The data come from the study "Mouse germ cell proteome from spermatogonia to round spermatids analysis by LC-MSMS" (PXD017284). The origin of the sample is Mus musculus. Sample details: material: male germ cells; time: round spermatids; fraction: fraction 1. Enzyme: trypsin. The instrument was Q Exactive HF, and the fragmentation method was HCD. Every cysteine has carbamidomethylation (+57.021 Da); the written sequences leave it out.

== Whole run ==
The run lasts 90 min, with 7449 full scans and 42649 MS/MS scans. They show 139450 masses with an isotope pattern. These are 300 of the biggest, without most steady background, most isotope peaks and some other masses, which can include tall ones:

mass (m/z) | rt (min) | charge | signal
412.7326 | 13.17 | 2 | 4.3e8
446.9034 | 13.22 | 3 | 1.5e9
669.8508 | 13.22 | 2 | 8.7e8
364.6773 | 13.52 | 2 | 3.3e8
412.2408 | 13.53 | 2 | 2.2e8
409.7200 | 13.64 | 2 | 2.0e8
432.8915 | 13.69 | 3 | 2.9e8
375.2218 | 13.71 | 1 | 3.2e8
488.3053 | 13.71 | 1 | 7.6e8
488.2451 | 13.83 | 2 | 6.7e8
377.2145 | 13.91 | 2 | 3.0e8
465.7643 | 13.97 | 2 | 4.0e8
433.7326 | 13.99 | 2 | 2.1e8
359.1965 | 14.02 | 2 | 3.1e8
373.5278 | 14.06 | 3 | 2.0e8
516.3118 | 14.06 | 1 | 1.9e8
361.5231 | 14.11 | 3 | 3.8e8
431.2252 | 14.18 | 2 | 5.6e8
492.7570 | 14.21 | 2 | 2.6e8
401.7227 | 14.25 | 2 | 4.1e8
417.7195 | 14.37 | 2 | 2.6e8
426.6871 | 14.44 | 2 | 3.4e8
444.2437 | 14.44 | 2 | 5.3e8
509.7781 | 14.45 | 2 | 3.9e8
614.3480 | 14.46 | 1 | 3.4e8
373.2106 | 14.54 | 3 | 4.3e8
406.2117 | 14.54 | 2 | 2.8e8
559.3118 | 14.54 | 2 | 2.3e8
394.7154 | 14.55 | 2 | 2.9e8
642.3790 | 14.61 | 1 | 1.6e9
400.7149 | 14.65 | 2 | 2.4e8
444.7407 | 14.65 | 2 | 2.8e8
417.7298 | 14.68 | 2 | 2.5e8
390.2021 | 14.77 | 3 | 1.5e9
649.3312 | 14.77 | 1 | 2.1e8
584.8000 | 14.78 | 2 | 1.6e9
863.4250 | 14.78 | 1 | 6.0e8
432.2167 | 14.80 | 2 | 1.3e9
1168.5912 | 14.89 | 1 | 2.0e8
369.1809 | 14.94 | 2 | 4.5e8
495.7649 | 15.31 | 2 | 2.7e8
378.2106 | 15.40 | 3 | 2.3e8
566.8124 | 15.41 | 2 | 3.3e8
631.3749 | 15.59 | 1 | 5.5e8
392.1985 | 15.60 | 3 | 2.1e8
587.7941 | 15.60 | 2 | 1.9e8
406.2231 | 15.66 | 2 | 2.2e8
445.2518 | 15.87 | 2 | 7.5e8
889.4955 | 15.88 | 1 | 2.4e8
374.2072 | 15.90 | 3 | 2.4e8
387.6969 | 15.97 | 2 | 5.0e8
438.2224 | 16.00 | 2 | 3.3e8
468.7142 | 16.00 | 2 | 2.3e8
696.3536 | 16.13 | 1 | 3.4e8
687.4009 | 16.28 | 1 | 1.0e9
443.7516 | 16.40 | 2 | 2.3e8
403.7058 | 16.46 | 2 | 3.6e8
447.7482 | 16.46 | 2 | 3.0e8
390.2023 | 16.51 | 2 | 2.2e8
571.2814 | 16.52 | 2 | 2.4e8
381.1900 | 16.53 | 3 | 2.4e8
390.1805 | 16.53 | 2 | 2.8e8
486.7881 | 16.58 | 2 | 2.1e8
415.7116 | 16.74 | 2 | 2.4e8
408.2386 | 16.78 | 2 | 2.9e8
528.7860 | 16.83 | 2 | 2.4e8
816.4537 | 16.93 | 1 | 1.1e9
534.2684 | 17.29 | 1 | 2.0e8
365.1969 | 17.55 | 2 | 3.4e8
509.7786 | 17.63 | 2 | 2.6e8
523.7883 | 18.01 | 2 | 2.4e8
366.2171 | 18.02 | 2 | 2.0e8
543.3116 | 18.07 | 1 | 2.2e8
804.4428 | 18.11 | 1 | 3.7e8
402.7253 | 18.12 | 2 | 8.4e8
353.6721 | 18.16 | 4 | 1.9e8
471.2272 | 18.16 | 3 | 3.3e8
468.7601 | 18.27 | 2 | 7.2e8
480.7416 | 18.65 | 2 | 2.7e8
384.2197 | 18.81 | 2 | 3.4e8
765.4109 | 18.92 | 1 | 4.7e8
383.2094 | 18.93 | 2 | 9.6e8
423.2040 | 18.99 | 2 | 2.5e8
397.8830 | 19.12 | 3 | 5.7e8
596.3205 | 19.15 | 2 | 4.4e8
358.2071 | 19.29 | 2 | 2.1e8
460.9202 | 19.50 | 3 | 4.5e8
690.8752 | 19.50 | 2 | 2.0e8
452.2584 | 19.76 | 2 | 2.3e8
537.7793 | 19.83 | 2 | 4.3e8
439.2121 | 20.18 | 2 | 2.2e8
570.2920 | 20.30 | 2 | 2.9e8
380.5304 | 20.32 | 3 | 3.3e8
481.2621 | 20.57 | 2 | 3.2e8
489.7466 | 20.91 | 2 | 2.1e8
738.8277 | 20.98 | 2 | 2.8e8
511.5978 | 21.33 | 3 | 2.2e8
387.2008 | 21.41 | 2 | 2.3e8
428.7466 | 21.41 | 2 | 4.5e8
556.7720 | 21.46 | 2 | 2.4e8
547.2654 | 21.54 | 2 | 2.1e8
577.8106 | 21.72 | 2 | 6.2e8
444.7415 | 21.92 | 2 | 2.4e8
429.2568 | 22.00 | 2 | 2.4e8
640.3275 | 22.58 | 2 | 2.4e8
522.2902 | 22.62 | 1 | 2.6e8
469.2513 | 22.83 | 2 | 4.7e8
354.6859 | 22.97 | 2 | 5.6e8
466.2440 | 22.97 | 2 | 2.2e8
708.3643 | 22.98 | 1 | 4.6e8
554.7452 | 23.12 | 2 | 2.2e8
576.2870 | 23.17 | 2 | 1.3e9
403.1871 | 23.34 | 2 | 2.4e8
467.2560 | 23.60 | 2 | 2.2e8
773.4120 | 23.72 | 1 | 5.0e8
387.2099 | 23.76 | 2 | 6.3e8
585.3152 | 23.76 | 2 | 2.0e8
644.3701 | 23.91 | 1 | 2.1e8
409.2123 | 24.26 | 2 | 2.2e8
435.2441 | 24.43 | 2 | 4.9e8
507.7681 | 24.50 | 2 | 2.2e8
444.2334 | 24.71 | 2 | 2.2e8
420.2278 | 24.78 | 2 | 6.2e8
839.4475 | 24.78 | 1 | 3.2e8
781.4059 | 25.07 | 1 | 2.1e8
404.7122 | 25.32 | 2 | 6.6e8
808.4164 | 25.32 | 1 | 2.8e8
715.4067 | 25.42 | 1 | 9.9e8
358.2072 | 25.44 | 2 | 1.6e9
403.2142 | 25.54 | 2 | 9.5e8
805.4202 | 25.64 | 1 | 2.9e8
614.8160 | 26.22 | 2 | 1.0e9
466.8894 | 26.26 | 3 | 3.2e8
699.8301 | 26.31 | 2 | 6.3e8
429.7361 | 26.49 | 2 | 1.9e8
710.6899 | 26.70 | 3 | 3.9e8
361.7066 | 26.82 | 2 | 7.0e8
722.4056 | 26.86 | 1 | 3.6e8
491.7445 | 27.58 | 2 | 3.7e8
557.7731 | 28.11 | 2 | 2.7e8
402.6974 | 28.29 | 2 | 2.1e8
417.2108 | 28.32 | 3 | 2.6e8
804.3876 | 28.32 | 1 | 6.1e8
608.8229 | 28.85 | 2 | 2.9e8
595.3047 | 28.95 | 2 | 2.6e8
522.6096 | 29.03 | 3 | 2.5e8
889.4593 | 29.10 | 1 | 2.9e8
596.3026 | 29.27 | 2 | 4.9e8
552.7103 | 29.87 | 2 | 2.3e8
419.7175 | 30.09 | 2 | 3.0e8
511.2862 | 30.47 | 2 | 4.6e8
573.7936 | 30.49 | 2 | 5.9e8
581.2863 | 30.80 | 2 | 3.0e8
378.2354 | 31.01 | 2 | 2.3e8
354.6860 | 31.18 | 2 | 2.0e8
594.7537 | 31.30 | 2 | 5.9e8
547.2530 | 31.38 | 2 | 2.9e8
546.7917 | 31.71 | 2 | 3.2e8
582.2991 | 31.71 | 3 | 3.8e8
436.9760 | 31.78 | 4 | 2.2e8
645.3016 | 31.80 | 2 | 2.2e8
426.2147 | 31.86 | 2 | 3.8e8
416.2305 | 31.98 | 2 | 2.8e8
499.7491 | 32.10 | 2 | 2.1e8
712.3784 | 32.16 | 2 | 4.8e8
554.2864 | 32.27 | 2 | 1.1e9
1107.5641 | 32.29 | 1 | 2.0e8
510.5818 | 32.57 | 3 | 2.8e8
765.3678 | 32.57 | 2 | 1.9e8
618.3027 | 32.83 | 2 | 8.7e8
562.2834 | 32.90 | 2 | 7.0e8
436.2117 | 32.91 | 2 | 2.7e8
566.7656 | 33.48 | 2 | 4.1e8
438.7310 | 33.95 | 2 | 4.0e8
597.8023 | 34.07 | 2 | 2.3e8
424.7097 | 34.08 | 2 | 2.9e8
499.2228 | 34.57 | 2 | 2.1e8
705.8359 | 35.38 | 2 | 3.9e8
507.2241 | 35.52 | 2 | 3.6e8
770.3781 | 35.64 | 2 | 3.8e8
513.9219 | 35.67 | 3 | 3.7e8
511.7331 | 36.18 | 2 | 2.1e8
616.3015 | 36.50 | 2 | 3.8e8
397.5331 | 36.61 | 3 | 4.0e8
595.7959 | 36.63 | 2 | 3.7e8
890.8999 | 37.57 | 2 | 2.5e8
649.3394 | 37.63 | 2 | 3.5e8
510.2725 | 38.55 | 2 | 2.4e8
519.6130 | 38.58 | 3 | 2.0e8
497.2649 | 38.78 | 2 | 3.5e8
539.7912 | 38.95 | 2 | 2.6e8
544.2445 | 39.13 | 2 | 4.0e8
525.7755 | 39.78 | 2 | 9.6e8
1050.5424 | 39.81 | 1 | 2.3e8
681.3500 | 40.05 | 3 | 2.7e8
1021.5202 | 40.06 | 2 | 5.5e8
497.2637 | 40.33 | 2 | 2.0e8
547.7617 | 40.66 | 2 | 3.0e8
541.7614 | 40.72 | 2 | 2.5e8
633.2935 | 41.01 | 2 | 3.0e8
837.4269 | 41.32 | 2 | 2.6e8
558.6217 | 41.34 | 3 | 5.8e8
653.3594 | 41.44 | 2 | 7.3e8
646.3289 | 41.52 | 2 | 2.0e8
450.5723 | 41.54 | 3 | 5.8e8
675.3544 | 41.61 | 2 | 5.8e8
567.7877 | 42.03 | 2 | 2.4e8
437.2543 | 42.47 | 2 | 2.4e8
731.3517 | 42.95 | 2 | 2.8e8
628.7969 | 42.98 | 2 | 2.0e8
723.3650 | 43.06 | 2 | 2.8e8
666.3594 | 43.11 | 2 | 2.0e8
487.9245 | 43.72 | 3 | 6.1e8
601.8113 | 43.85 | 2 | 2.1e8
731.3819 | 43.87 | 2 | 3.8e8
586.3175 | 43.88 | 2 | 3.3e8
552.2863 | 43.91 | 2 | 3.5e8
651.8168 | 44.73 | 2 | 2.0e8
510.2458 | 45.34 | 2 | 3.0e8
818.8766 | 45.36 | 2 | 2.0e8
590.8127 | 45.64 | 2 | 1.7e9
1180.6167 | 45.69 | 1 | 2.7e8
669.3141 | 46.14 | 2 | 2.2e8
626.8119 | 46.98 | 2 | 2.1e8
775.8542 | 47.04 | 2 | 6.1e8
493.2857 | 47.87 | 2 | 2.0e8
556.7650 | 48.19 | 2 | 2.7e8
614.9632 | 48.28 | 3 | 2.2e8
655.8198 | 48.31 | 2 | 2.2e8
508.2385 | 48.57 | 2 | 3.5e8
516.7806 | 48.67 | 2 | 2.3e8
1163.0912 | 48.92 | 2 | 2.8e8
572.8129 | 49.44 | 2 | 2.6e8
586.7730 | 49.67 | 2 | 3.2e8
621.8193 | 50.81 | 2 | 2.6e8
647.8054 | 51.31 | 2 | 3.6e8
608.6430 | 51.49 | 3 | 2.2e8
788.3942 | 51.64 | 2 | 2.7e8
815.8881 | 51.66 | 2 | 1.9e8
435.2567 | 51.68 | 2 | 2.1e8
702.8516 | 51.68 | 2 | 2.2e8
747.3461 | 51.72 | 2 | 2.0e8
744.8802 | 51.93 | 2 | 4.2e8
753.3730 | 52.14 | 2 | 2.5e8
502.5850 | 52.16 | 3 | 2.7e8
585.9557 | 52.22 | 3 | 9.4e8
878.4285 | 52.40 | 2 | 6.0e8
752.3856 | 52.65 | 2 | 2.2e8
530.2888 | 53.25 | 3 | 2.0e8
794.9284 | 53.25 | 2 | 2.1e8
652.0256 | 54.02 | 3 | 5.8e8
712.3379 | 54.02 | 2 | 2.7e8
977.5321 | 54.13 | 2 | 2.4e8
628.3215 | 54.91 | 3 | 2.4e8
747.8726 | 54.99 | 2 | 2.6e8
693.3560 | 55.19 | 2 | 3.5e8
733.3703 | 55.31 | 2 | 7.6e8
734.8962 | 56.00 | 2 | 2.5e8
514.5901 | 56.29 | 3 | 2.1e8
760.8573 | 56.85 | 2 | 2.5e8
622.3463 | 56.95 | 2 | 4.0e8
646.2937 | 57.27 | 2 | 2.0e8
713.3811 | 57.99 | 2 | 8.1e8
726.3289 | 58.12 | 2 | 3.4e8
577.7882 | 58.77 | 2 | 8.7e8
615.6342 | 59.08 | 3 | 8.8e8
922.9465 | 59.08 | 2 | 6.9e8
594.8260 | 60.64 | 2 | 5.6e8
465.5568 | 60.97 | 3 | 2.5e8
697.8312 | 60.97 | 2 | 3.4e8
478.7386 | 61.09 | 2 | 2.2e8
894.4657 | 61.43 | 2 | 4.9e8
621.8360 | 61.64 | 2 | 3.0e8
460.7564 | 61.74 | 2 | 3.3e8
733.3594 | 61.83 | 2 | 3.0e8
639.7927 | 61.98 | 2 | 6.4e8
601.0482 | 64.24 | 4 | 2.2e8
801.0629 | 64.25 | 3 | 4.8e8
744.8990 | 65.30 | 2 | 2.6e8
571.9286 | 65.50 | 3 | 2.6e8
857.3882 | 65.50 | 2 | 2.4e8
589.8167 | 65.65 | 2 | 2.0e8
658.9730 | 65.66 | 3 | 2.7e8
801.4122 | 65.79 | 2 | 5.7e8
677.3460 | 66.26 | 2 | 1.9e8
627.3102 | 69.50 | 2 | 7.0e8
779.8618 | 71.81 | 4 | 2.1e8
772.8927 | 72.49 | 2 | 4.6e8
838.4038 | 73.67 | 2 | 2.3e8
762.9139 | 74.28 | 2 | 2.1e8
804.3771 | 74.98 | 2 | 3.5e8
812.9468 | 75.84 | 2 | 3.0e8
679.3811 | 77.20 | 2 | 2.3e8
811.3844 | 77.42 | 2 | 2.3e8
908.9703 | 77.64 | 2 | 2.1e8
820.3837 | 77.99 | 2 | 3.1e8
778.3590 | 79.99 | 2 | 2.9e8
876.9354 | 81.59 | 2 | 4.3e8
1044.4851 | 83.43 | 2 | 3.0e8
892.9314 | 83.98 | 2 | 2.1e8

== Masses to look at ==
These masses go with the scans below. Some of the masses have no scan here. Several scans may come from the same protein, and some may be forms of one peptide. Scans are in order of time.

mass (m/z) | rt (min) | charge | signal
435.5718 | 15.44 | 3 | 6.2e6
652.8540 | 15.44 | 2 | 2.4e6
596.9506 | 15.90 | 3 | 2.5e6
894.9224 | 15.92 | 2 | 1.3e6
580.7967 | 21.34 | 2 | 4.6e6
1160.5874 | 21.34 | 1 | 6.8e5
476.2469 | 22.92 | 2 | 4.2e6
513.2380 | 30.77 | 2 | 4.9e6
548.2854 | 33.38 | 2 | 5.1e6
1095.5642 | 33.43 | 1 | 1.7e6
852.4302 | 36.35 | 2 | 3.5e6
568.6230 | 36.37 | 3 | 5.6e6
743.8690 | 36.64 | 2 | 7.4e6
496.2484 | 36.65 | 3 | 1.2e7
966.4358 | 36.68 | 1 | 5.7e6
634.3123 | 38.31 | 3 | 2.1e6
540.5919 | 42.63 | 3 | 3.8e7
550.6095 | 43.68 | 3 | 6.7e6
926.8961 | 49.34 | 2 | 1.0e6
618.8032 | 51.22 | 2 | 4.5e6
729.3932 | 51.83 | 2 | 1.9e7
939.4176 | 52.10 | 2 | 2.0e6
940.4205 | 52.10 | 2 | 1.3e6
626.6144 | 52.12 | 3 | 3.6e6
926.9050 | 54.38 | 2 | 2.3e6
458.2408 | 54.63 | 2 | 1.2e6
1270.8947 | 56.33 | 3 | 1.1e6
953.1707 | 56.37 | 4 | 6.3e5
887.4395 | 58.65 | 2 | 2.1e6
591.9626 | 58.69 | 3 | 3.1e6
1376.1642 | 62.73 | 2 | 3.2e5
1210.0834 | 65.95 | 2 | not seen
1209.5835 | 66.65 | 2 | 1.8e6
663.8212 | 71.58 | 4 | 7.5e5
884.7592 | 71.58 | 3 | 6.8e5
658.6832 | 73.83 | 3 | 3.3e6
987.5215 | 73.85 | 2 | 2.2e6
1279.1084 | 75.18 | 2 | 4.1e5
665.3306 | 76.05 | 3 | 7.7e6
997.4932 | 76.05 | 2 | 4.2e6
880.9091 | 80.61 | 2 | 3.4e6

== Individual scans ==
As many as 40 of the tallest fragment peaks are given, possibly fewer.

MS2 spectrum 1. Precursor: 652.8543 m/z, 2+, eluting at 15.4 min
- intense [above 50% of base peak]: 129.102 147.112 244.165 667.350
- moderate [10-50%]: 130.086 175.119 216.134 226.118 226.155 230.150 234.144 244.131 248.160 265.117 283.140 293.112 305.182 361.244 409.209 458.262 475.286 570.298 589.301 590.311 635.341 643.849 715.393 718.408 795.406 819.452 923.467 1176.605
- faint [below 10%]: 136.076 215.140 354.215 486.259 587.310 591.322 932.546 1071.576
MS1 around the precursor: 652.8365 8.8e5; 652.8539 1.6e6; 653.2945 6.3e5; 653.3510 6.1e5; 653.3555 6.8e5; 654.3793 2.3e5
Ion assignments:
147.112 y1 +K
234.144 y2 +S
305.182 y3 +A
475.286 y5 +GI
590.311 y6 +N[Deamidated]
718.408 y7 +K
819.452 y8 +T
932.546 y9 +L
1176.605 y11 +DE
244.131 b2 +KD
486.259 b4 +EL
587.310 b5 +T
715.393 b6 +K
1071.576 b10
129.102 y1-H2O
130.086 y1-NH3
458.262 y5-NH3
226.118 b2-H2O
216.134 a2
643.849 precursor-H2O^2+
ID: KDELTKN[Deamidated]GIASK (prob. 99%)
Protein: Ankyrin repeat, SAM and basic leucine zipper domain-containing protein 1 (Asz1, Q8VD46)

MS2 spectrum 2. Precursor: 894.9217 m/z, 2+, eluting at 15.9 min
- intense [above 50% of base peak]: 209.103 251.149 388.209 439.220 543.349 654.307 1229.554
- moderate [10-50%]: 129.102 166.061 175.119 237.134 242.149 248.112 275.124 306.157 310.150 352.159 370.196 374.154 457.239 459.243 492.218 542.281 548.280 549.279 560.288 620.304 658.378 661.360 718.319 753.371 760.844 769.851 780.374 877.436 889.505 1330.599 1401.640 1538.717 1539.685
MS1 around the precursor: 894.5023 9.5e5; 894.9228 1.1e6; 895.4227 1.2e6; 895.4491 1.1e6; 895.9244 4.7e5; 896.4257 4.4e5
Ion assignments:
175.119 y1 +R
306.157 y2 +M
492.218 y4 +GE
718.319 y6 +PE
1229.554 y11
1330.599 y12 +T
1401.640 y13 +A
1538.717 y14 +H
769.851 y14^2+
251.149 b2 +IH
388.209 b3 +H
459.243 b4 +A
560.288 b5 +T
760.844 y14-H2O^2+
370.196 b3-H2O
542.281 b5-H2O
209.103 internal HA
275.124 internal HH
310.150 internal HAT
ID: IHHATPSQAQPEGEMR (prob. 99%)
Protein: Coiled-coil domain-containing protein 92 (Ccdc92, Q8VDN4)

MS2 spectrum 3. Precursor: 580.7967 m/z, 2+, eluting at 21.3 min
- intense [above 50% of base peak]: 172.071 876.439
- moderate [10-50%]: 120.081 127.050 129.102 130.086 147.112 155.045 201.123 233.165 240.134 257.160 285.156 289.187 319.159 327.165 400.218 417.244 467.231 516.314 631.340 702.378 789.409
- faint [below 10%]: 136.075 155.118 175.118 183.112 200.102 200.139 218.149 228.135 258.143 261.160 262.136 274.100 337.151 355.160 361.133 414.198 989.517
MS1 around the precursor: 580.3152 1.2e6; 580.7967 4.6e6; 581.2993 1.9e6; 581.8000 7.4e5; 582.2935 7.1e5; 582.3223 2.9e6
Ion assignments:
147.112 y1 +K
218.149 y2 +A
289.187 y3 +A
417.244 y4 +Q
516.314 y5 +V
631.340 y6 +D
702.378 y7 +A
789.409 y8 +S
876.439 y9 +S
989.517 y10 +L
172.071 b2 +GN
285.156 b3 +L
129.102 y1-H2O
130.086 y1-NH3
200.139 y2-H2O
201.123 y2-NH3
400.218 y4-NH3
155.045 b2-NH3
355.160 b4-NH3
257.160 a3
200.102 internal QA
228.135 internal NL
361.133 internal SSAD
414.198 internal ADVQ
ID: GNLSSADVQAAK (prob. 99%)
Protein: Cytochrome b-c1 complex subunit 2, mitochondrial (Uqcrc2, Q9DB77)

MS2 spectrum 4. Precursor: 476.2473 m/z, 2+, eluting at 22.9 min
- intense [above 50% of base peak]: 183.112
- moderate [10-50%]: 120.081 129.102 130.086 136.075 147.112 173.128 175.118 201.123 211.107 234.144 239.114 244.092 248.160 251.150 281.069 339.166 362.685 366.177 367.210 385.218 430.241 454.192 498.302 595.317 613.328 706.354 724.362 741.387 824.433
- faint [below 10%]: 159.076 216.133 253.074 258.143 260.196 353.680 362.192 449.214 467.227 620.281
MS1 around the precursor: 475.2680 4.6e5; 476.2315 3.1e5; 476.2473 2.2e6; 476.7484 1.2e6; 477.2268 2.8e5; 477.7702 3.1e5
Ion assignments:
147.112 y1 +K
248.160 y2 +T
385.218 y3 +H
498.302 y4 +L
613.328 y5 +D
741.387 y6 +Q
211.107 b2 +[Gln->pyro-Glu]-QV
339.166 b3 +Q
454.192 b4 +D
129.102 y1-H2O
130.086 y1-NH3
367.210 y3-H2O
595.317 y5-H2O
724.362 y6-NH3
362.192 y6-H2O^2+
362.685 y6-NH3^2+
183.112 a2
239.114 internal HT
244.092 internal QD
251.150 internal LH
366.177 internal DLH
ID: [Gln->pyro-Glu]-QVQDLHTK (prob. 99%)
Protein: Protein Hook homolog 1 (Hook1, Q8BIL5)

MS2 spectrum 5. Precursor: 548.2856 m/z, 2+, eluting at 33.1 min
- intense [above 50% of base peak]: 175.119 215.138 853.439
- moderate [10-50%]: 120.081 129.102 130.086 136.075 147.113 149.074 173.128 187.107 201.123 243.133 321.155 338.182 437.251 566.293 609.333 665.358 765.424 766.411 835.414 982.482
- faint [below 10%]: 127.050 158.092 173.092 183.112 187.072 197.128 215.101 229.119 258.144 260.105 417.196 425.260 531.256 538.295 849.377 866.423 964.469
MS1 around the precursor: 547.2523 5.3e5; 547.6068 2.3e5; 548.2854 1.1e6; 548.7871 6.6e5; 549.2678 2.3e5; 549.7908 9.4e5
Ion assignments:
175.119 y1 +R
338.182 y2 +Y
437.251 y3 +V
566.293 y4 +E
665.358 y5 +V
766.411 y6 +T
853.439 y7 +S
982.482 y8 +E
243.133 b2 +LE
158.092 y1-NH3
321.155 y2-NH3
964.469 y8-H2O
215.138 a2
173.128 internal TV-CO
183.112 internal TV-H2O
201.123 internal TV
229.119 internal VE
417.196 internal ESTV
136.075 immonium Y
ID: LESTVEVYR (prob. 99%)
Protein: Protein Hook homolog 1 (Hook1, Q8BIL5)

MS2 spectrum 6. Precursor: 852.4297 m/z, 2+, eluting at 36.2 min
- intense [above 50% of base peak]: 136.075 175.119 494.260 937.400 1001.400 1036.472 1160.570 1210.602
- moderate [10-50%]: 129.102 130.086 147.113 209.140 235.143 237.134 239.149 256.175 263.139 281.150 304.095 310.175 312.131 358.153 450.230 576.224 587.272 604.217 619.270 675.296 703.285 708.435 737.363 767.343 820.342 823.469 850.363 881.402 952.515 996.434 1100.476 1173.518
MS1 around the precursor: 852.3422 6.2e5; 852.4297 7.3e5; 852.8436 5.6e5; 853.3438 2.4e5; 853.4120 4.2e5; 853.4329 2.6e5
Ion assignments:
147.113 y1 +K
310.175 y2 +Y
494.260 y4 +PS
881.402 y8
996.434 y9 +N[Deamidated]
256.175 b2 +VR
708.435 b6
823.469 b7 +N[Deamidated]
952.515 b8 +E
1210.602 b11 +SGN
129.102 y1-H2O
130.086 y1-NH3
239.149 b2-NH3
136.075 immonium Y
ID: VRPEIIN[Deamidated]ESGNPSYK (prob. 99%)
Protein: Thioredoxin domain-containing protein 12 (Txndc12, Q9CQU0)

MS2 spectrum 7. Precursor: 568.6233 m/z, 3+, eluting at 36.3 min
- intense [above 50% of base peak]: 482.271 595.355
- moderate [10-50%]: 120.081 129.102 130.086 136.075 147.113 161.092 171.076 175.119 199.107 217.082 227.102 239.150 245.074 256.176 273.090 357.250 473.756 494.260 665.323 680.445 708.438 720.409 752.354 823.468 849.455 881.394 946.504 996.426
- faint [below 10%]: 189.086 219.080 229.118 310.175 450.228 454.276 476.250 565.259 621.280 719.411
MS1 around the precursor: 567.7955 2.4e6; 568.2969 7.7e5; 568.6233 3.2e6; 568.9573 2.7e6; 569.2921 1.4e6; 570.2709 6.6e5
The same neutral mass as scan 6, at another charge and at about the same time. Recurring here: scan 6's b2, b6, b7, y1, y2, y4, y8 and y9.
Ion assignments:
147.113 y1 +K
310.175 y2 +Y
199.107 y3^2+ +S
494.260 y4 +P
665.323 y6 +GN
752.354 y7 +S
881.394 y8 +E
996.426 y9 +N[Deamidated]
256.176 b2 +VR
482.271 b4 +PE
595.355 b5 +I
708.438 b6 +I
823.468 b7 +N[Deamidated]
129.102 y1-H2O
130.086 y1-NH3
476.250 y4-H2O
239.150 b2-NH3
120.081 b2-NH3^2+
454.276 a4
680.445 a6
189.086 internal ES-CO
217.082 internal ES
227.102 internal PE
229.118 internal IN[Deamidated]
245.074 internal N[Deamidated]E
136.075 immonium Y
ID: VRPEIIN[Deamidated]ESGNPSYK (prob. 99%)
Protein: Thioredoxin domain-containing protein 12 (Txndc12, Q9CQU0)

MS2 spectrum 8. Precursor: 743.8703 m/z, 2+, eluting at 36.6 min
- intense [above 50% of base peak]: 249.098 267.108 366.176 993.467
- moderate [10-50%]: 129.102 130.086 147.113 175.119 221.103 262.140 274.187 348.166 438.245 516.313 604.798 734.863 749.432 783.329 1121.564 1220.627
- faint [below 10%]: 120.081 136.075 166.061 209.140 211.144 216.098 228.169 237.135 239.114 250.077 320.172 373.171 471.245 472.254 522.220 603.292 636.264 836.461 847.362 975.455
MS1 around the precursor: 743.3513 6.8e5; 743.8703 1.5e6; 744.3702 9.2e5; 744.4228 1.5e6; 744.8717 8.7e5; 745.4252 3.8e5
Ion assignments:
147.113 y1 +K
262.140 y2 +D
522.220 y4 +ME
636.264 y5 +N
783.329 y6 +F
993.467 y8 +PL
1121.564 y9 +K
1220.627 y10 +V
267.108 b2 +EH
366.176 b3 +V
129.102 y1-H2O
130.086 y1-NH3
373.171 y3-H2O
975.455 y8-H2O
249.098 b2-H2O
348.166 b3-H2O
239.114 a2
734.863 precursor-H2O^2+
209.140 internal HV-CO
211.144 internal PL
228.169 internal VK
237.135 internal HV
472.254 internal PLFN
603.292 internal PLFNM
120.081 immonium F
ID: EHVKPLFNMEDK (prob. 99%)
Protein: Bleomycin hydrolase (Blmh, Q8R016)

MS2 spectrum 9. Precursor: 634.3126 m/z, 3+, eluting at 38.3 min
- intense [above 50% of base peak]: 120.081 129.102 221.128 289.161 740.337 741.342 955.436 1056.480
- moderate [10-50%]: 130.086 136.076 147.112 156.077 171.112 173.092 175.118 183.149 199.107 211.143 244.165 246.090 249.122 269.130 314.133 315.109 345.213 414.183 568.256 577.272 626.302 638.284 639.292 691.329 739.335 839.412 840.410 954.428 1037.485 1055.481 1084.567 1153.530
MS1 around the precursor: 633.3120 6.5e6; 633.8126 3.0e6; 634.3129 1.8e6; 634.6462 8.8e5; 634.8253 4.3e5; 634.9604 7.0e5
Ion assignments:
147.112 y1 +K
1037.485 y9
691.329 y12^2+ +SEK
249.122 b2 +TF
129.102 y1-H2O
130.086 y1-NH3
639.292 y11-NH3^2+
221.128 a2
120.081 immonium F
ID: TFTAVSEKDNQEGTFVK (prob. 80%)
Protein: Bleomycin hydrolase (Blmh, Q8R016), if the peptide is right

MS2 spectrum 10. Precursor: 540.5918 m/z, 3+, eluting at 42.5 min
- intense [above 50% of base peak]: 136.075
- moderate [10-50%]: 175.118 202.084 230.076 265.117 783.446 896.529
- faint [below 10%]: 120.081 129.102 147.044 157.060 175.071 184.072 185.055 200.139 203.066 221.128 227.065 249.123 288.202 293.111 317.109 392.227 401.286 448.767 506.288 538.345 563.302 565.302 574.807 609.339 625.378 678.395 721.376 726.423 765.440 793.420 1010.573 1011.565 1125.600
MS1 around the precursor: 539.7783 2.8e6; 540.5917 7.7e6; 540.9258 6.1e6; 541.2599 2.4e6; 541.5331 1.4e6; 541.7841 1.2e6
Ion assignments:
175.118 y1 +R
288.202 y2 +L
401.286 y3 +L
538.345 y4 +H
625.378 y5 +S
726.423 y6 +T
783.446 y7 +G
392.227 y7^2+
896.529 y8 +L
448.767 y8^2+
1011.565 y9 +N[Deamidated]
1125.600 y10 +N
563.302 y10^2+
293.111 b2 +YE
765.440 y7-H2O
265.117 a2
175.071 internal DS-CO
184.072 internal SN-H2O
185.055 internal DS-H2O
202.084 internal SN
203.066 internal DS
230.076 internal NN[Deamidated]
317.109 internal DSN
136.075 immonium Y
ID: YEDSNN[Deamidated]LGTSHLLR (prob. 60%); YEDSN[Deamidated]NLGTSHLLR (prob. 40%)
Too few site-determining ions to place the modification firmly.
Protein: Cytochrome b-c1 complex subunit 2, mitochondrial (Uqcrc2, Q9DB77)

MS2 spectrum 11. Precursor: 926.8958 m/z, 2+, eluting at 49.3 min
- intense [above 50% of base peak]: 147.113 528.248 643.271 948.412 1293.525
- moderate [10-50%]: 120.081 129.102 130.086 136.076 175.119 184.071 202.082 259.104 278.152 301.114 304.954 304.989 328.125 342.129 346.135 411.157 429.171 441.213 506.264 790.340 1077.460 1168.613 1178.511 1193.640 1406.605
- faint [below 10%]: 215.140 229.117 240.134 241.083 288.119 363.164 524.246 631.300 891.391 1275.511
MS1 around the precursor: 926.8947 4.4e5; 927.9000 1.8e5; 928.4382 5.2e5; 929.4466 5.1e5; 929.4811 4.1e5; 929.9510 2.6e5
Ion assignments:
147.113 y1 +K
278.152 y2 +M
441.213 y3 +Y
528.248 y4 +S
643.271 y5 +N[Deamidated]
790.340 y6 +F
891.391 y7 +T
948.412 y8 +G
1077.460 y9 +E
1178.511 y10 +T
1293.525 y11 +D
1406.605 y12 +L
259.104 b3 +GSN
346.135 b4 +S
129.102 y1-H2O
130.086 y1-NH3
1275.511 y11-H2O
328.125 b4-H2O
429.171 b5-H2O
184.071 internal SN-H2O
202.082 internal SN
215.140 internal TL
229.117 internal LD
288.119 internal TEG
120.081 immonium F
136.076 immonium Y
ID: GSNSTLDTEGTFN[Deamidated]SYMK (prob. 99%)
Protein: TBC1 domain family member 5 (Tbc1d5, Q80XQ2)

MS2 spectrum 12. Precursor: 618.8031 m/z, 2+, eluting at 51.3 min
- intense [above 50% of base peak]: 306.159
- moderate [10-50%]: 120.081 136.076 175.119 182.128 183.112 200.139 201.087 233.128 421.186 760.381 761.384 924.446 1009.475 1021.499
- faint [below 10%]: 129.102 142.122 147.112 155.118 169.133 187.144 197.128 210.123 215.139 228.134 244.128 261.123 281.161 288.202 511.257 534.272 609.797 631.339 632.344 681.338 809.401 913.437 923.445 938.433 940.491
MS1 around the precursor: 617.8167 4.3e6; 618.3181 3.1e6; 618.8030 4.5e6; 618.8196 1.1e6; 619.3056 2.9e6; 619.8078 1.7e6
Ion assignments:
175.119 y1 +R
306.159 y2 +M
421.186 y3 +N[Deamidated]
534.272 y4 +L
681.338 y5 +F
809.401 y6 +Q
938.433 y7 +E
1009.475 y8 +A
228.134 b2 +QV
210.123 b2-H2O
281.161 b3-H2O
913.437 b8-H2O
200.139 a2
609.797 precursor-H2O^2+
201.087 internal AE
120.081 immonium F
ID: QVAEQFLN[Deamidated]MR (prob. 99%)
Protein: Cytochrome b-c1 complex subunit 2, mitochondrial (Uqcrc2, Q9DB77)

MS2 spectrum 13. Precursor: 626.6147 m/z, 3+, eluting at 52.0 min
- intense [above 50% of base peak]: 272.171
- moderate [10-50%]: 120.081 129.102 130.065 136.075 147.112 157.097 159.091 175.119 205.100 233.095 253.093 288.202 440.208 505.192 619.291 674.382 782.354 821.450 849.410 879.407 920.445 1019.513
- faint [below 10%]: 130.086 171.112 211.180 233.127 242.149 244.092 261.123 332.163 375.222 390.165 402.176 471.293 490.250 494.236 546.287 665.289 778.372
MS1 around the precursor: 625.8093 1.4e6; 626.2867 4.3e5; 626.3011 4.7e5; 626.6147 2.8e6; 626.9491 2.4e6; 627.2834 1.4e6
Ion assignments:
147.112 y1 +K
375.222 y3 +VE
490.250 y4 +D
619.291 y5 +E
782.354 y6 +Y
879.407 y7 +P
440.208 y7^2+
242.149 b2 +LQ
494.236 b4 +HD
129.102 y1-H2O
130.086 y1-NH3
390.165 internal PYE
505.192 internal PYED
136.075 immonium Y
159.091 immonium W
ID: LQHDMSWTPYEDVEK (prob. 99%)
Protein: Uncharacterized protein C1orf50 homolog (Q5EBG8)
Probable second peptide in the scan: AGDWFKEELR (2+), giving y1 175.119, b3 244.092, y2 288.202, y4 546.287, y5 674.382, y6 821.450

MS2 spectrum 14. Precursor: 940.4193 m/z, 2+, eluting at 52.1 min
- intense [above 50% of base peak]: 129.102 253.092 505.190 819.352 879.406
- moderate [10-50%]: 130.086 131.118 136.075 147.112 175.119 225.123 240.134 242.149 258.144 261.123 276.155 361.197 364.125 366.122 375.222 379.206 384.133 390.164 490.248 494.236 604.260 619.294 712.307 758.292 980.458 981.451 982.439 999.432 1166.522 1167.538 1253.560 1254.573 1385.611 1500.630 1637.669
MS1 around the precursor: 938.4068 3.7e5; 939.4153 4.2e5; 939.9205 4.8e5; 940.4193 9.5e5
Ion assignments:
147.112 y1 +K
276.155 y2 +E
375.222 y3 +V
490.248 y4 +D
619.294 y5 +E
879.406 y7 +PY
980.458 y8 +T
1166.522 y9 +W
1253.560 y10 +S
242.149 b2 +LQ
379.206 b3 +H
494.236 b4 +D
712.307 b6 +MS
999.432 b8 +WT
129.102 y1-H2O
130.086 y1-NH3
258.144 y2-H2O
225.123 b2-NH3
361.197 b3-H2O
253.092 internal HD
261.123 internal PY
384.133 internal HDM
390.164 internal PYE
505.190 internal PYED
604.260 internal PYEDV
136.075 immonium Y
1254.573 y10 M+1
ID: LQHDMSWTPYEDVEK as its M+2 isotope (prob. 99%)
Protein: Uncharacterized protein C1orf50 homolog (Q5EBG8)

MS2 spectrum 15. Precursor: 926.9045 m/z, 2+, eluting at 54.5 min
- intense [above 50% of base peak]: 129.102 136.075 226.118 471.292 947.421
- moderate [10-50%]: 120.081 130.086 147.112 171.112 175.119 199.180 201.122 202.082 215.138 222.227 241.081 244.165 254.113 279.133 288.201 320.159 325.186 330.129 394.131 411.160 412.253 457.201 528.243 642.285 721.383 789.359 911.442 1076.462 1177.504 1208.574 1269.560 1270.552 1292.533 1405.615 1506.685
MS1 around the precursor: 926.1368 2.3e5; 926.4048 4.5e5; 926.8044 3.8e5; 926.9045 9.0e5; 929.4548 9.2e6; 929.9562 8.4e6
Ion assignments:
147.112 y1 +K
528.243 y4 +SYM
642.285 y5 +N
789.359 y6 +F
947.421 y8 +GT
1076.462 y9 +E
1177.504 y10 +T
1292.533 y11 +D
1405.615 y12 +L
129.102 y1-H2O
130.086 y1-NH3
202.082 internal SN
215.138 internal TL
120.081 immonium F
136.075 immonium Y
ID: GSNSTLDTEGTFNSYMK as its M+1 isotope (prob. 99%)
Protein: TBC1 domain family member 5 (Tbc1d5, Q80XQ2)

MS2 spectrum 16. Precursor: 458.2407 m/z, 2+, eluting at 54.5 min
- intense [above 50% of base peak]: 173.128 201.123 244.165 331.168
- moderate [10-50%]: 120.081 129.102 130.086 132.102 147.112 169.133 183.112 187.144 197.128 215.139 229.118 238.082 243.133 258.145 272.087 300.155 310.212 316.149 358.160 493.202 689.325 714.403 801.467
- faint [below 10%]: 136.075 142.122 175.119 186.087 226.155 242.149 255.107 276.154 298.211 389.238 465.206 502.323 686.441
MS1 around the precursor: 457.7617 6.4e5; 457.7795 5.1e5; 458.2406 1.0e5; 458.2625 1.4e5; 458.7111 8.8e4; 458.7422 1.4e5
Ion assignments: none
ID: unknown

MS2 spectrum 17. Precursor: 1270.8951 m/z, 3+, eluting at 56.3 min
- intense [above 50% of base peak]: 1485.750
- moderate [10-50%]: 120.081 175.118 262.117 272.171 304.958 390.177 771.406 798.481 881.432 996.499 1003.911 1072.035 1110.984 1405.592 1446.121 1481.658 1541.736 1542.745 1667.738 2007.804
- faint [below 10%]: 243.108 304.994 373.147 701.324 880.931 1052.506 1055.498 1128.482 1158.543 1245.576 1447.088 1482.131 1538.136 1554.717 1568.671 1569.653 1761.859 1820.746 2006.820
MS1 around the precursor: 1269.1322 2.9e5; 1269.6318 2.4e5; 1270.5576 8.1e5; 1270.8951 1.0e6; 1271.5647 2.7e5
Ion assignments:
175.118 y1 +R
272.171 y2 +P
771.406 y7
1158.543 y11
1245.576 y12 +S
1405.592 y13 +C
1568.671 y14 +Y
1820.746 y16 +DH
2006.820 y18 +AD
1003.911 y18^2+
1110.984 y20^2+ +TI
1446.121 y26^2+
1481.658 y27^2+ +A
262.117 b2 +FN
390.177 b3 +Q
373.147 b3-NH3
701.324 b6-NH3
243.108 internal NQ
120.081 immonium F
ID: FNQSQLEAGENEQITIADDHYCSSGQDQGSQVPR as its M+2 isotope (prob. 90%)
Protein: TBC1 domain family member 5 (Tbc1d5, Q80XQ2)

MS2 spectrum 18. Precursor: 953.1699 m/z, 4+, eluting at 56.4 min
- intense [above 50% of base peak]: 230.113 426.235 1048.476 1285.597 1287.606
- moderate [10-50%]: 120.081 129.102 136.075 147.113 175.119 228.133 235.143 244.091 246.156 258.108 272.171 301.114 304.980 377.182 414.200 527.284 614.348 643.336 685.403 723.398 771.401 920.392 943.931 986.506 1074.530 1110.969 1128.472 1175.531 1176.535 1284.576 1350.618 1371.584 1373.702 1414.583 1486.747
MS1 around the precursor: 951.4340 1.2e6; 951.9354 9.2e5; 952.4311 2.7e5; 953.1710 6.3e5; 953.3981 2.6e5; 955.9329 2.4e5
Ion assignments:
175.119 y1 +R
272.171 y2 +P
771.401 y7
1110.969 y20^2+
120.081 immonium F
136.075 immonium Y
ID: FNQSQLEAGENEQITIADDHYCSSGQDQGSQVPR as its M+1 isotope (prob. 45%)
Protein: TBC1 domain family member 5 (Tbc1d5, Q80XQ2), if the peptide is right

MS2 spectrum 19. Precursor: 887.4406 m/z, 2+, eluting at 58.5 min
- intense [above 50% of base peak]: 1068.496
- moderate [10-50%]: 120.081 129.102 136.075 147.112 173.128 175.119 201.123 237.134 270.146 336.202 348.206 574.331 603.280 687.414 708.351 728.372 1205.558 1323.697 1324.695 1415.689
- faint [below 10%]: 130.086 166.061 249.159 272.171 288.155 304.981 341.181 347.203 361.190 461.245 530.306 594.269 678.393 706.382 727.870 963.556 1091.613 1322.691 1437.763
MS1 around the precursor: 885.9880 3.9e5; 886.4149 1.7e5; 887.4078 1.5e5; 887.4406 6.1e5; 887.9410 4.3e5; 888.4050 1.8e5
Ion assignments:
175.119 y1 +R
1068.496 y8
1205.558 y9 +H
603.280 y9^2+
1415.689 y11 +PL
708.351 y11^2+
201.123 b2 +SL
288.155 b3 +S
706.382 b7
270.146 b3-H2O
341.181 b4-H2O
173.128 a2
678.393 a7
120.081 immonium F
136.075 immonium Y
ID: SLSAPLHPEFEEVYR (prob. 90%)
Protein: Coiled-coil domain-containing protein 92 (Ccdc92, Q8VDN4)

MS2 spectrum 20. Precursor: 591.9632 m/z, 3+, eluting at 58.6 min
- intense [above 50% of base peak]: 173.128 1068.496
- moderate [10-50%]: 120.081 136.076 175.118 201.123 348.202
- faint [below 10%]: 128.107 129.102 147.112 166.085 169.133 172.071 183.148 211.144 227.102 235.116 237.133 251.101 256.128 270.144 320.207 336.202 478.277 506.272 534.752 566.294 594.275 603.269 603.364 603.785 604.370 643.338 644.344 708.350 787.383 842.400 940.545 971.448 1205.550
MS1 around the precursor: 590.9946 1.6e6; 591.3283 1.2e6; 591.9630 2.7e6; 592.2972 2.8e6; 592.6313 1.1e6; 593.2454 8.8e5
The same neutral mass as scan 19, in a different charge state and at about the same time. Shared peaks include that scan's b2, y1, y8, y9 and y11^2+.
Ion assignments:
175.118 y1 +R
566.294 y4 +EVY
842.400 y6 +FE
971.448 y7 +E
1068.496 y8 +P
534.752 y8^2+
1205.550 y9 +H
708.350 y11^2+ +PL
787.383 y13^2+ +SA
201.123 b2 +SL
594.275 y9-H2O^2+
270.144 b3-H2O
173.128 a2
183.148 internal PL-CO
211.144 internal PL
227.102 internal PE
235.116 internal HP
256.128 internal SAP
348.202 internal PLH
120.081 immonium F
136.076 immonium Y
ID: SLSAPLHPEFEEVYR (prob. 99%)
Protein: Coiled-coil domain-containing protein 92 (Ccdc92, Q8VDN4)

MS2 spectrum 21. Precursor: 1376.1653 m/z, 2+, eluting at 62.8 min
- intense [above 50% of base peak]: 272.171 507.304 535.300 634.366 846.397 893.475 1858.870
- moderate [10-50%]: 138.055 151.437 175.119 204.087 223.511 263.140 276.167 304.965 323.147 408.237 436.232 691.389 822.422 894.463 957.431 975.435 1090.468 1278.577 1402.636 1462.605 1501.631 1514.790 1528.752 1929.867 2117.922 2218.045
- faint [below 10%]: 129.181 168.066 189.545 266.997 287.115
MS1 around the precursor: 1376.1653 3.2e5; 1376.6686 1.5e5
Ion assignments:
175.119 y1 +R
276.167 y2 +T
846.397 y8
975.435 y9 +E
1090.468 y10 +D
1858.870 y18
436.232 b4
535.300 b5 +V
634.366 b6 +V
691.389 b7 +G
822.422 b8 +M
893.475 b9 +A
957.431 y9-H2O
408.237 a4
507.304 a5
323.147 internal GQH
ID: LGQHVVGMAPLSVGSLDDEPGGETETR (prob. 90%)
Protein: Elongation factor Ts, mitochondrial (Tsfm, Q9CZR8)

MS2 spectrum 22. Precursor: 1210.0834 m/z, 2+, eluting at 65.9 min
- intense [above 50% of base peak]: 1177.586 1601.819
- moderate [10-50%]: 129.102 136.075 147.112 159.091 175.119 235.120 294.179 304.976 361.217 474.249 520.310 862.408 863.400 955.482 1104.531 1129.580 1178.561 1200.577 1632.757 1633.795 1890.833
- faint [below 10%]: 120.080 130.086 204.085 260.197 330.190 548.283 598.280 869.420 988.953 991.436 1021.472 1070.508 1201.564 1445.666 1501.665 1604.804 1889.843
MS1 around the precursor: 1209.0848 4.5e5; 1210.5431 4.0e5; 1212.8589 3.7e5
Ion assignments:
147.112 y1 +K
598.280 y5
955.482 y8 +PLF
1070.508 y9 +D
235.120 b2 +HP
129.102 y1-H2O
130.086 y1-NH3
330.190 b3-H2O
1200.577 precursor-NH3^2+
120.080 immonium F
136.075 immonium Y
ID: HPLQSEEQEVGIDPLFSYSNK as its M+2 isotope (prob. 90%)
Protein: TBC1 domain family member 5 (Tbc1d5, Q80XQ2)

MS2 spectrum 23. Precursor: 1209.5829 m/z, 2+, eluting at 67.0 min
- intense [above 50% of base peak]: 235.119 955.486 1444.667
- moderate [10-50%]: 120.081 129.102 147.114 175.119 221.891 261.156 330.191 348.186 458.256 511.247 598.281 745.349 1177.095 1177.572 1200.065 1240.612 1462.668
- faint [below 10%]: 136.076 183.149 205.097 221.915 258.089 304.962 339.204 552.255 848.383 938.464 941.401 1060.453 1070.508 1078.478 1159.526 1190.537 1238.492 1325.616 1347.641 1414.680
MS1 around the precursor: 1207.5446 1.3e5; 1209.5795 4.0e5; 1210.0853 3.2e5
Ion assignments:
147.114 y1 +K
261.156 y2 +N
348.186 y3 +S
511.247 y4 +Y
598.281 y5 +S
745.349 y6 +F
955.486 y8 +PL
1070.508 y9 +D
1240.612 y11 +GI
235.119 b2 +HP
1078.478 b9
1347.641 b12 +VGI
1462.668 b13 +D
129.102 y1-H2O
938.464 y8-NH3
330.191 b3-H2O
458.256 b4-H2O
1060.453 b9-H2O
1159.526 b10-H2O
1444.667 b13-H2O
1200.065 precursor-H2O^2+
339.204 internal PLQ
120.081 immonium F
136.076 immonium Y
ID: HPLQSEEQEVGIDPLFSYSNK as its M+1 isotope (prob. 99%)
Protein: TBC1 domain family member 5 (Tbc1d5, Q80XQ2)

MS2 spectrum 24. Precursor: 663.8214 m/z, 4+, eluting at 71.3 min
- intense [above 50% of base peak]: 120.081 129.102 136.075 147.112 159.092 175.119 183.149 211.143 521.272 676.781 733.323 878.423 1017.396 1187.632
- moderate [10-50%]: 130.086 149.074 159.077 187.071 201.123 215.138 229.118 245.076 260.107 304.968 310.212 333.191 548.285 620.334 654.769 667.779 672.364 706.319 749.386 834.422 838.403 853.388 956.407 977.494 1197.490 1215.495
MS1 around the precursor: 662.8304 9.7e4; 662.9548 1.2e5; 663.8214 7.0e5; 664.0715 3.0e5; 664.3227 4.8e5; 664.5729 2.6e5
Ion assignments:
147.112 y1 +K
333.191 y2 +W
521.272 y4 +ST
620.334 y5 +V
749.386 y6 +E
878.423 y7 +E
977.494 y8 +V
1187.632 y10 +PL
260.107 b2 +MQ
1017.396 b8
1215.495 b10 +PT
676.781 b11^2+ +H
733.323 b12^2+ +I
838.403 b14^2+ +PL
129.102 y1-H2O
130.086 y1-NH3
1197.490 b10-H2O
667.779 b11-H2O^2+
183.149 internal IP-CO
201.123 internal VE-CO
211.143 internal IP
229.118 internal VE
310.212 internal PLV
159.092 immonium W
ID: MQNERENDPTHIPLVEEVSTWK (prob. 99%)
Protein: Ankyrin repeat, SAM and basic leucine zipper domain-containing protein 1 (Asz1, Q8VD46)

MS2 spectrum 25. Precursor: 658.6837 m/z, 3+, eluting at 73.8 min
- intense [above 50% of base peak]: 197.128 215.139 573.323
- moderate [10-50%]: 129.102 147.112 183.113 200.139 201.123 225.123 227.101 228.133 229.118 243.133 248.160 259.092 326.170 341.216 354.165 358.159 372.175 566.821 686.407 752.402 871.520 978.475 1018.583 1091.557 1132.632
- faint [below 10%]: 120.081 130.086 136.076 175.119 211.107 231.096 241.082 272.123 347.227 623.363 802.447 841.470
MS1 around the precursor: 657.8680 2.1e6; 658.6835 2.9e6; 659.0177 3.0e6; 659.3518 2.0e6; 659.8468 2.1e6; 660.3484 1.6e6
Ion assignments:
147.112 y1 +K
248.160 y2 +T
347.227 y3 +V
573.323 y5 +PE
686.407 y6 +L
871.520 y8 +GK
1018.583 y9 +F
1132.632 y10 +N
566.821 y10^2+
623.363 y11^2+ +I
752.402 y13^2+ +EE
243.133 b2 +EL
372.175 b3 +E
129.102 y1-H2O
130.086 y1-NH3
225.123 b2-H2O
354.165 b3-H2O
215.139 a2
183.113 internal VT-H2O
200.139 internal IN-CO
201.123 internal VT
211.107 internal EV-H2O
227.101 internal PE
228.133 internal IN
229.118 internal EV
231.096 internal EE-CO
241.082 internal EE-H2O
259.092 internal EE
326.170 internal PEV
358.159 internal EVE
120.081 immonium F
ID: ELEVEEINFGKLPEVTK (prob. 99%)
Protein: Ankyrin repeat, SAM and basic leucine zipper domain-containing protein 1 (Asz1, Q8VD46)

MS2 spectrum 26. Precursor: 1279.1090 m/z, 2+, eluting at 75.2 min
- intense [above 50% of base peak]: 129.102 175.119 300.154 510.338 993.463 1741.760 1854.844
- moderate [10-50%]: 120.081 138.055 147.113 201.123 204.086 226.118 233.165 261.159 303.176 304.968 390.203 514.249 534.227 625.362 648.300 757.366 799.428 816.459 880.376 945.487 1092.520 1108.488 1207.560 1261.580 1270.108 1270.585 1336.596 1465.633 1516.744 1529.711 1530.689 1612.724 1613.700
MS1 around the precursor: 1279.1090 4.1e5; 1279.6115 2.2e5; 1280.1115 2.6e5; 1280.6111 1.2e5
Ion assignments:
175.119 y1 +R
303.176 y2 +Q
648.300 y5 +SEE
880.376 y7 +TM
993.463 y8 +I
1108.488 y9 +D
1207.560 y10 +V
1336.596 y11 +E
1465.633 y12 +E
1612.724 y13 +F
1741.760 y14 +E
1854.844 y15 +I
261.159 b2 +FL
390.203 b3 +E
816.459 b7
945.487 b8 +E
799.428 b7-NH3
233.165 a2
1270.108 precursor-H2O^2+
1270.585 precursor-NH3^2+
120.081 immonium F
ID: FLEANKIEFEEVDITMSEEQR (prob. 99%)
Protein: SH3 domain-binding glutamic acid-rich-like protein 2 (Sh3bgrl2, Q8BG73)

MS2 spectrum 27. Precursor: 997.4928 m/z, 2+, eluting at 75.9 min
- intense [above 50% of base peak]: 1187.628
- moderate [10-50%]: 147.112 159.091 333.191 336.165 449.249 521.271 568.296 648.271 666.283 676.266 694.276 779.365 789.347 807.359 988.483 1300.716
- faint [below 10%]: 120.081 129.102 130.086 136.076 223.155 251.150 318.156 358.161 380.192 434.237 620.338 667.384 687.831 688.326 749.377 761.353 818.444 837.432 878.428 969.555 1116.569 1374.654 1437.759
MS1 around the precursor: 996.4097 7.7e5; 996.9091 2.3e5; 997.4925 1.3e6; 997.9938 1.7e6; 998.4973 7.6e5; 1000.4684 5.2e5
Relative to scan 24, this peptide measures about 658.29 Da lighter. The peaks in common include that scan's y1, y2, y4, y5, y6, y7 and y10.
Ion assignments:
147.112 y1 +K
333.191 y2 +W
434.237 y3 +T
521.271 y4 +S
620.338 y5 +V
749.377 y6 +E
878.428 y7 +E
1187.628 y10 +PLV
1300.716 y11 +I
1437.759 y12 +H
818.444 y14^2+ +PT
694.276 b6
807.359 b7 +I
1116.569 b10 +PLV
1374.654 b12 +EE
687.831 b12^2+
129.102 y1-H2O
130.086 y1-NH3
676.266 b6-H2O
789.347 b7-H2O
666.283 a6
779.365 a7
988.483 precursor-H2O^2+
223.155 internal HI-CO
251.150 internal HI
318.156 internal PTH-H2O
336.165 internal PTH
358.161 internal VEE
449.249 internal PTHI
568.296 internal PLVEE
159.091 immonium W
ID: ENDPTHIPLVEEVSTWK (prob. 99%)
Protein: Ankyrin repeat, SAM and basic leucine zipper domain-containing protein 1 (Asz1, Q8VD46)

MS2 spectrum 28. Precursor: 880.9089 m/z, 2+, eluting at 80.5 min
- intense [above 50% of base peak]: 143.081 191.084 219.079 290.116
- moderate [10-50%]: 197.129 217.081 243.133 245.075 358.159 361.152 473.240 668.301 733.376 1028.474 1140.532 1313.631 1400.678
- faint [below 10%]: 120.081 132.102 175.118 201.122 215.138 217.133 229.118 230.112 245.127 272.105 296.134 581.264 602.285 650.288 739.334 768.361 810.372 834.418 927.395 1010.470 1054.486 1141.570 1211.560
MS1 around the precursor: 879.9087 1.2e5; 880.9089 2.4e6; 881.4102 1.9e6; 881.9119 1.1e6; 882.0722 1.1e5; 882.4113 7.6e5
Ion assignments:
132.102 y1 +L
733.376 y6
834.418 y7 +T
1141.570 y10 +LGH
1313.631 y12 +GN[Deamidated]
1400.678 y13 +S
219.079 b2 +SM
290.116 b3 +A
361.152 b4 +A
927.395 b10
243.133 y2-H2O
358.159 y3-H2O
272.105 b3-H2O
191.084 a2
143.081 internal AA
201.122 internal N[Deamidated]L-CO
217.081 internal DE-CO
217.133 internal PF-CO
229.118 internal N[Deamidated]L
230.112 internal AAS
245.075 internal DE
245.127 internal PF
296.134 internal GHT
473.240 internal PFLD
120.081 immonium F
ID: SMAASGN[Deamidated]LGHTPFLDEL (prob. 95%)
Protein: Cytochrome b-c1 complex subunit 2, mitochondrial (Uqcrc2, Q9DB77)

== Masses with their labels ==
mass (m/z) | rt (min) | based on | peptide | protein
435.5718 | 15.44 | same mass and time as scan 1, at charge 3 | KDELTKN[Deamidated]GIASK | Asz1
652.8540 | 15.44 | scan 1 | KDELTKN[Deamidated]GIASK | Asz1
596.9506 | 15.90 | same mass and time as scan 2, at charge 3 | IHHATPSQAQPEGEMR | Ccdc92
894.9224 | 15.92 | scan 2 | IHHATPSQAQPEGEMR | Ccdc92
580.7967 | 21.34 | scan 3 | GNLSSADVQAAK | Uqcrc2
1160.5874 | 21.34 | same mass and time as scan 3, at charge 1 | GNLSSADVQAAK | Uqcrc2
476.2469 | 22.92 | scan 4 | [Gln->pyro-Glu]-QVQDLHTK | Hook1
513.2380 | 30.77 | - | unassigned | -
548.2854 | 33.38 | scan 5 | LESTVEVYR | Hook1
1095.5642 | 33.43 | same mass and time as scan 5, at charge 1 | LESTVEVYR | Hook1
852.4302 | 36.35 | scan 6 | VRPEIIN[Deamidated]ESGNPSYK | Txndc12
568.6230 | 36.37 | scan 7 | VRPEIIN[Deamidated]ESGNPSYK | Txndc12
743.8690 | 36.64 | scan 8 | EHVKPLFNMEDK | Blmh
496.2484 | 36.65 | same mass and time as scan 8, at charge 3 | EHVKPLFNMEDK | Blmh
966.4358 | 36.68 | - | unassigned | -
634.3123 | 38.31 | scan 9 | TFTAVSEKDNQEGTFVK (uncertain) | Blmh, if the peptide is right
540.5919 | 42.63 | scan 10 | YEDSNN[Deamidated]LGTSHLLR (site uncertain) | Uqcrc2
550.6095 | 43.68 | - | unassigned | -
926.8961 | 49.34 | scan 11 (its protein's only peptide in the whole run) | GSNSTLDTEGTFN[Deamidated]SYMK | Tbc1d5 (rests on one peptide)
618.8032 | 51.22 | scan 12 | QVAEQFLN[Deamidated]MR | Uqcrc2
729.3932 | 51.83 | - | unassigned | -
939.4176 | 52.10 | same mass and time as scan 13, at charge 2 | LQHDMSWTPYEDVEK | Uncharacterized protein C1orf50 homolog (Q5EBG8)
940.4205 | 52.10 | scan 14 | LQHDMSWTPYEDVEK as its M+2 isotope | Uncharacterized protein C1orf50 homolog (Q5EBG8)
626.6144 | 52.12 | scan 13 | LQHDMSWTPYEDVEK | Uncharacterized protein C1orf50 homolog (Q5EBG8)
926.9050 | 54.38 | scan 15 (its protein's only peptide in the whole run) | GSNSTLDTEGTFNSYMK as its M+1 isotope | Tbc1d5 (rests on one peptide)
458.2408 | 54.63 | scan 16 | unassigned | -
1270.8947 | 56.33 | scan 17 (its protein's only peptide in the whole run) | FNQSQLEAGENEQITIADDHYCSSGQDQGSQVPR as its M+2 isotope | Tbc1d5 (rests on one peptide)
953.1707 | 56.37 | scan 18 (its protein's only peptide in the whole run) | FNQSQLEAGENEQITIADDHYCSSGQDQGSQVPR as its M+1 isotope (only a guess) | Tbc1d5, if the peptide is right (rests on one peptide)
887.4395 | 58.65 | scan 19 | SLSAPLHPEFEEVYR | Ccdc92
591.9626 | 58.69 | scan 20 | SLSAPLHPEFEEVYR | Ccdc92
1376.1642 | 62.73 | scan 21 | LGQHVVGMAPLSVGSLDDEPGGETETR | Tsfm
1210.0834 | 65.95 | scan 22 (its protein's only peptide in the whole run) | HPLQSEEQEVGIDPLFSYSNK as its M+2 isotope | Tbc1d5 (rests on one peptide)
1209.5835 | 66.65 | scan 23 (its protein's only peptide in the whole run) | HPLQSEEQEVGIDPLFSYSNK as its M+1 isotope | Tbc1d5 (rests on one peptide)
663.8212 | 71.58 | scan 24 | MQNERENDPTHIPLVEEVSTWK | Asz1
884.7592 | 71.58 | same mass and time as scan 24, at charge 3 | MQNERENDPTHIPLVEEVSTWK | Asz1
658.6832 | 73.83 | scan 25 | ELEVEEINFGKLPEVTK | Asz1
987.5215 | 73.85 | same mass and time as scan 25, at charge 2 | ELEVEEINFGKLPEVTK | Asz1
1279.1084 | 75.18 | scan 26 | FLEANKIEFEEVDITMSEEQR | Sh3bgrl2
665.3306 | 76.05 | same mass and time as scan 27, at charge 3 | ENDPTHIPLVEEVSTWK | Asz1
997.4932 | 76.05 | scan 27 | ENDPTHIPLVEEVSTWK | Asz1
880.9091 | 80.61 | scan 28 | SMAASGN[Deamidated]LGHTPFLDEL | Uqcrc2

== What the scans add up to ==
- Scans 1, 24, 25 and 27: 4 peptides of Ankyrin repeat, SAM and basic leucine zipper domain-containing protein 1 (Asz1, Q8VD46). These scans cover residues 310-321, 332-348 and 426-447 of its 475 residues.
- Scans 2, 19 and 20: 2 peptides of Coiled-coil domain-containing protein 92 (Ccdc92, Q8VDN4). These scans cover residues 192-206 and 278-293 of its 314 residues.
- Scans 3, 10, 12 and 28: 4 peptides of Cytochrome b-c1 complex subunit 2, mitochondrial (Uqcrc2, Q9DB77). These scans cover residues 71-84, 232-241, 364-375 and 437-453 of its 453 residues.
- Scans 4 and 5: 2 peptides of Protein Hook homolog 1 (Hook1, Q8BIL5). These scans cover residues 319-327 and 377-384 of its 728 residues.
- Scans 11, 15, 17, 22 and 23: 3 peptides of TBC1 domain family member 5 (Tbc1d5, Q80XQ2). These scans cover residues 10-30, 41-57 and 679-712 of its 815 residues. Scan 18 may belong here too.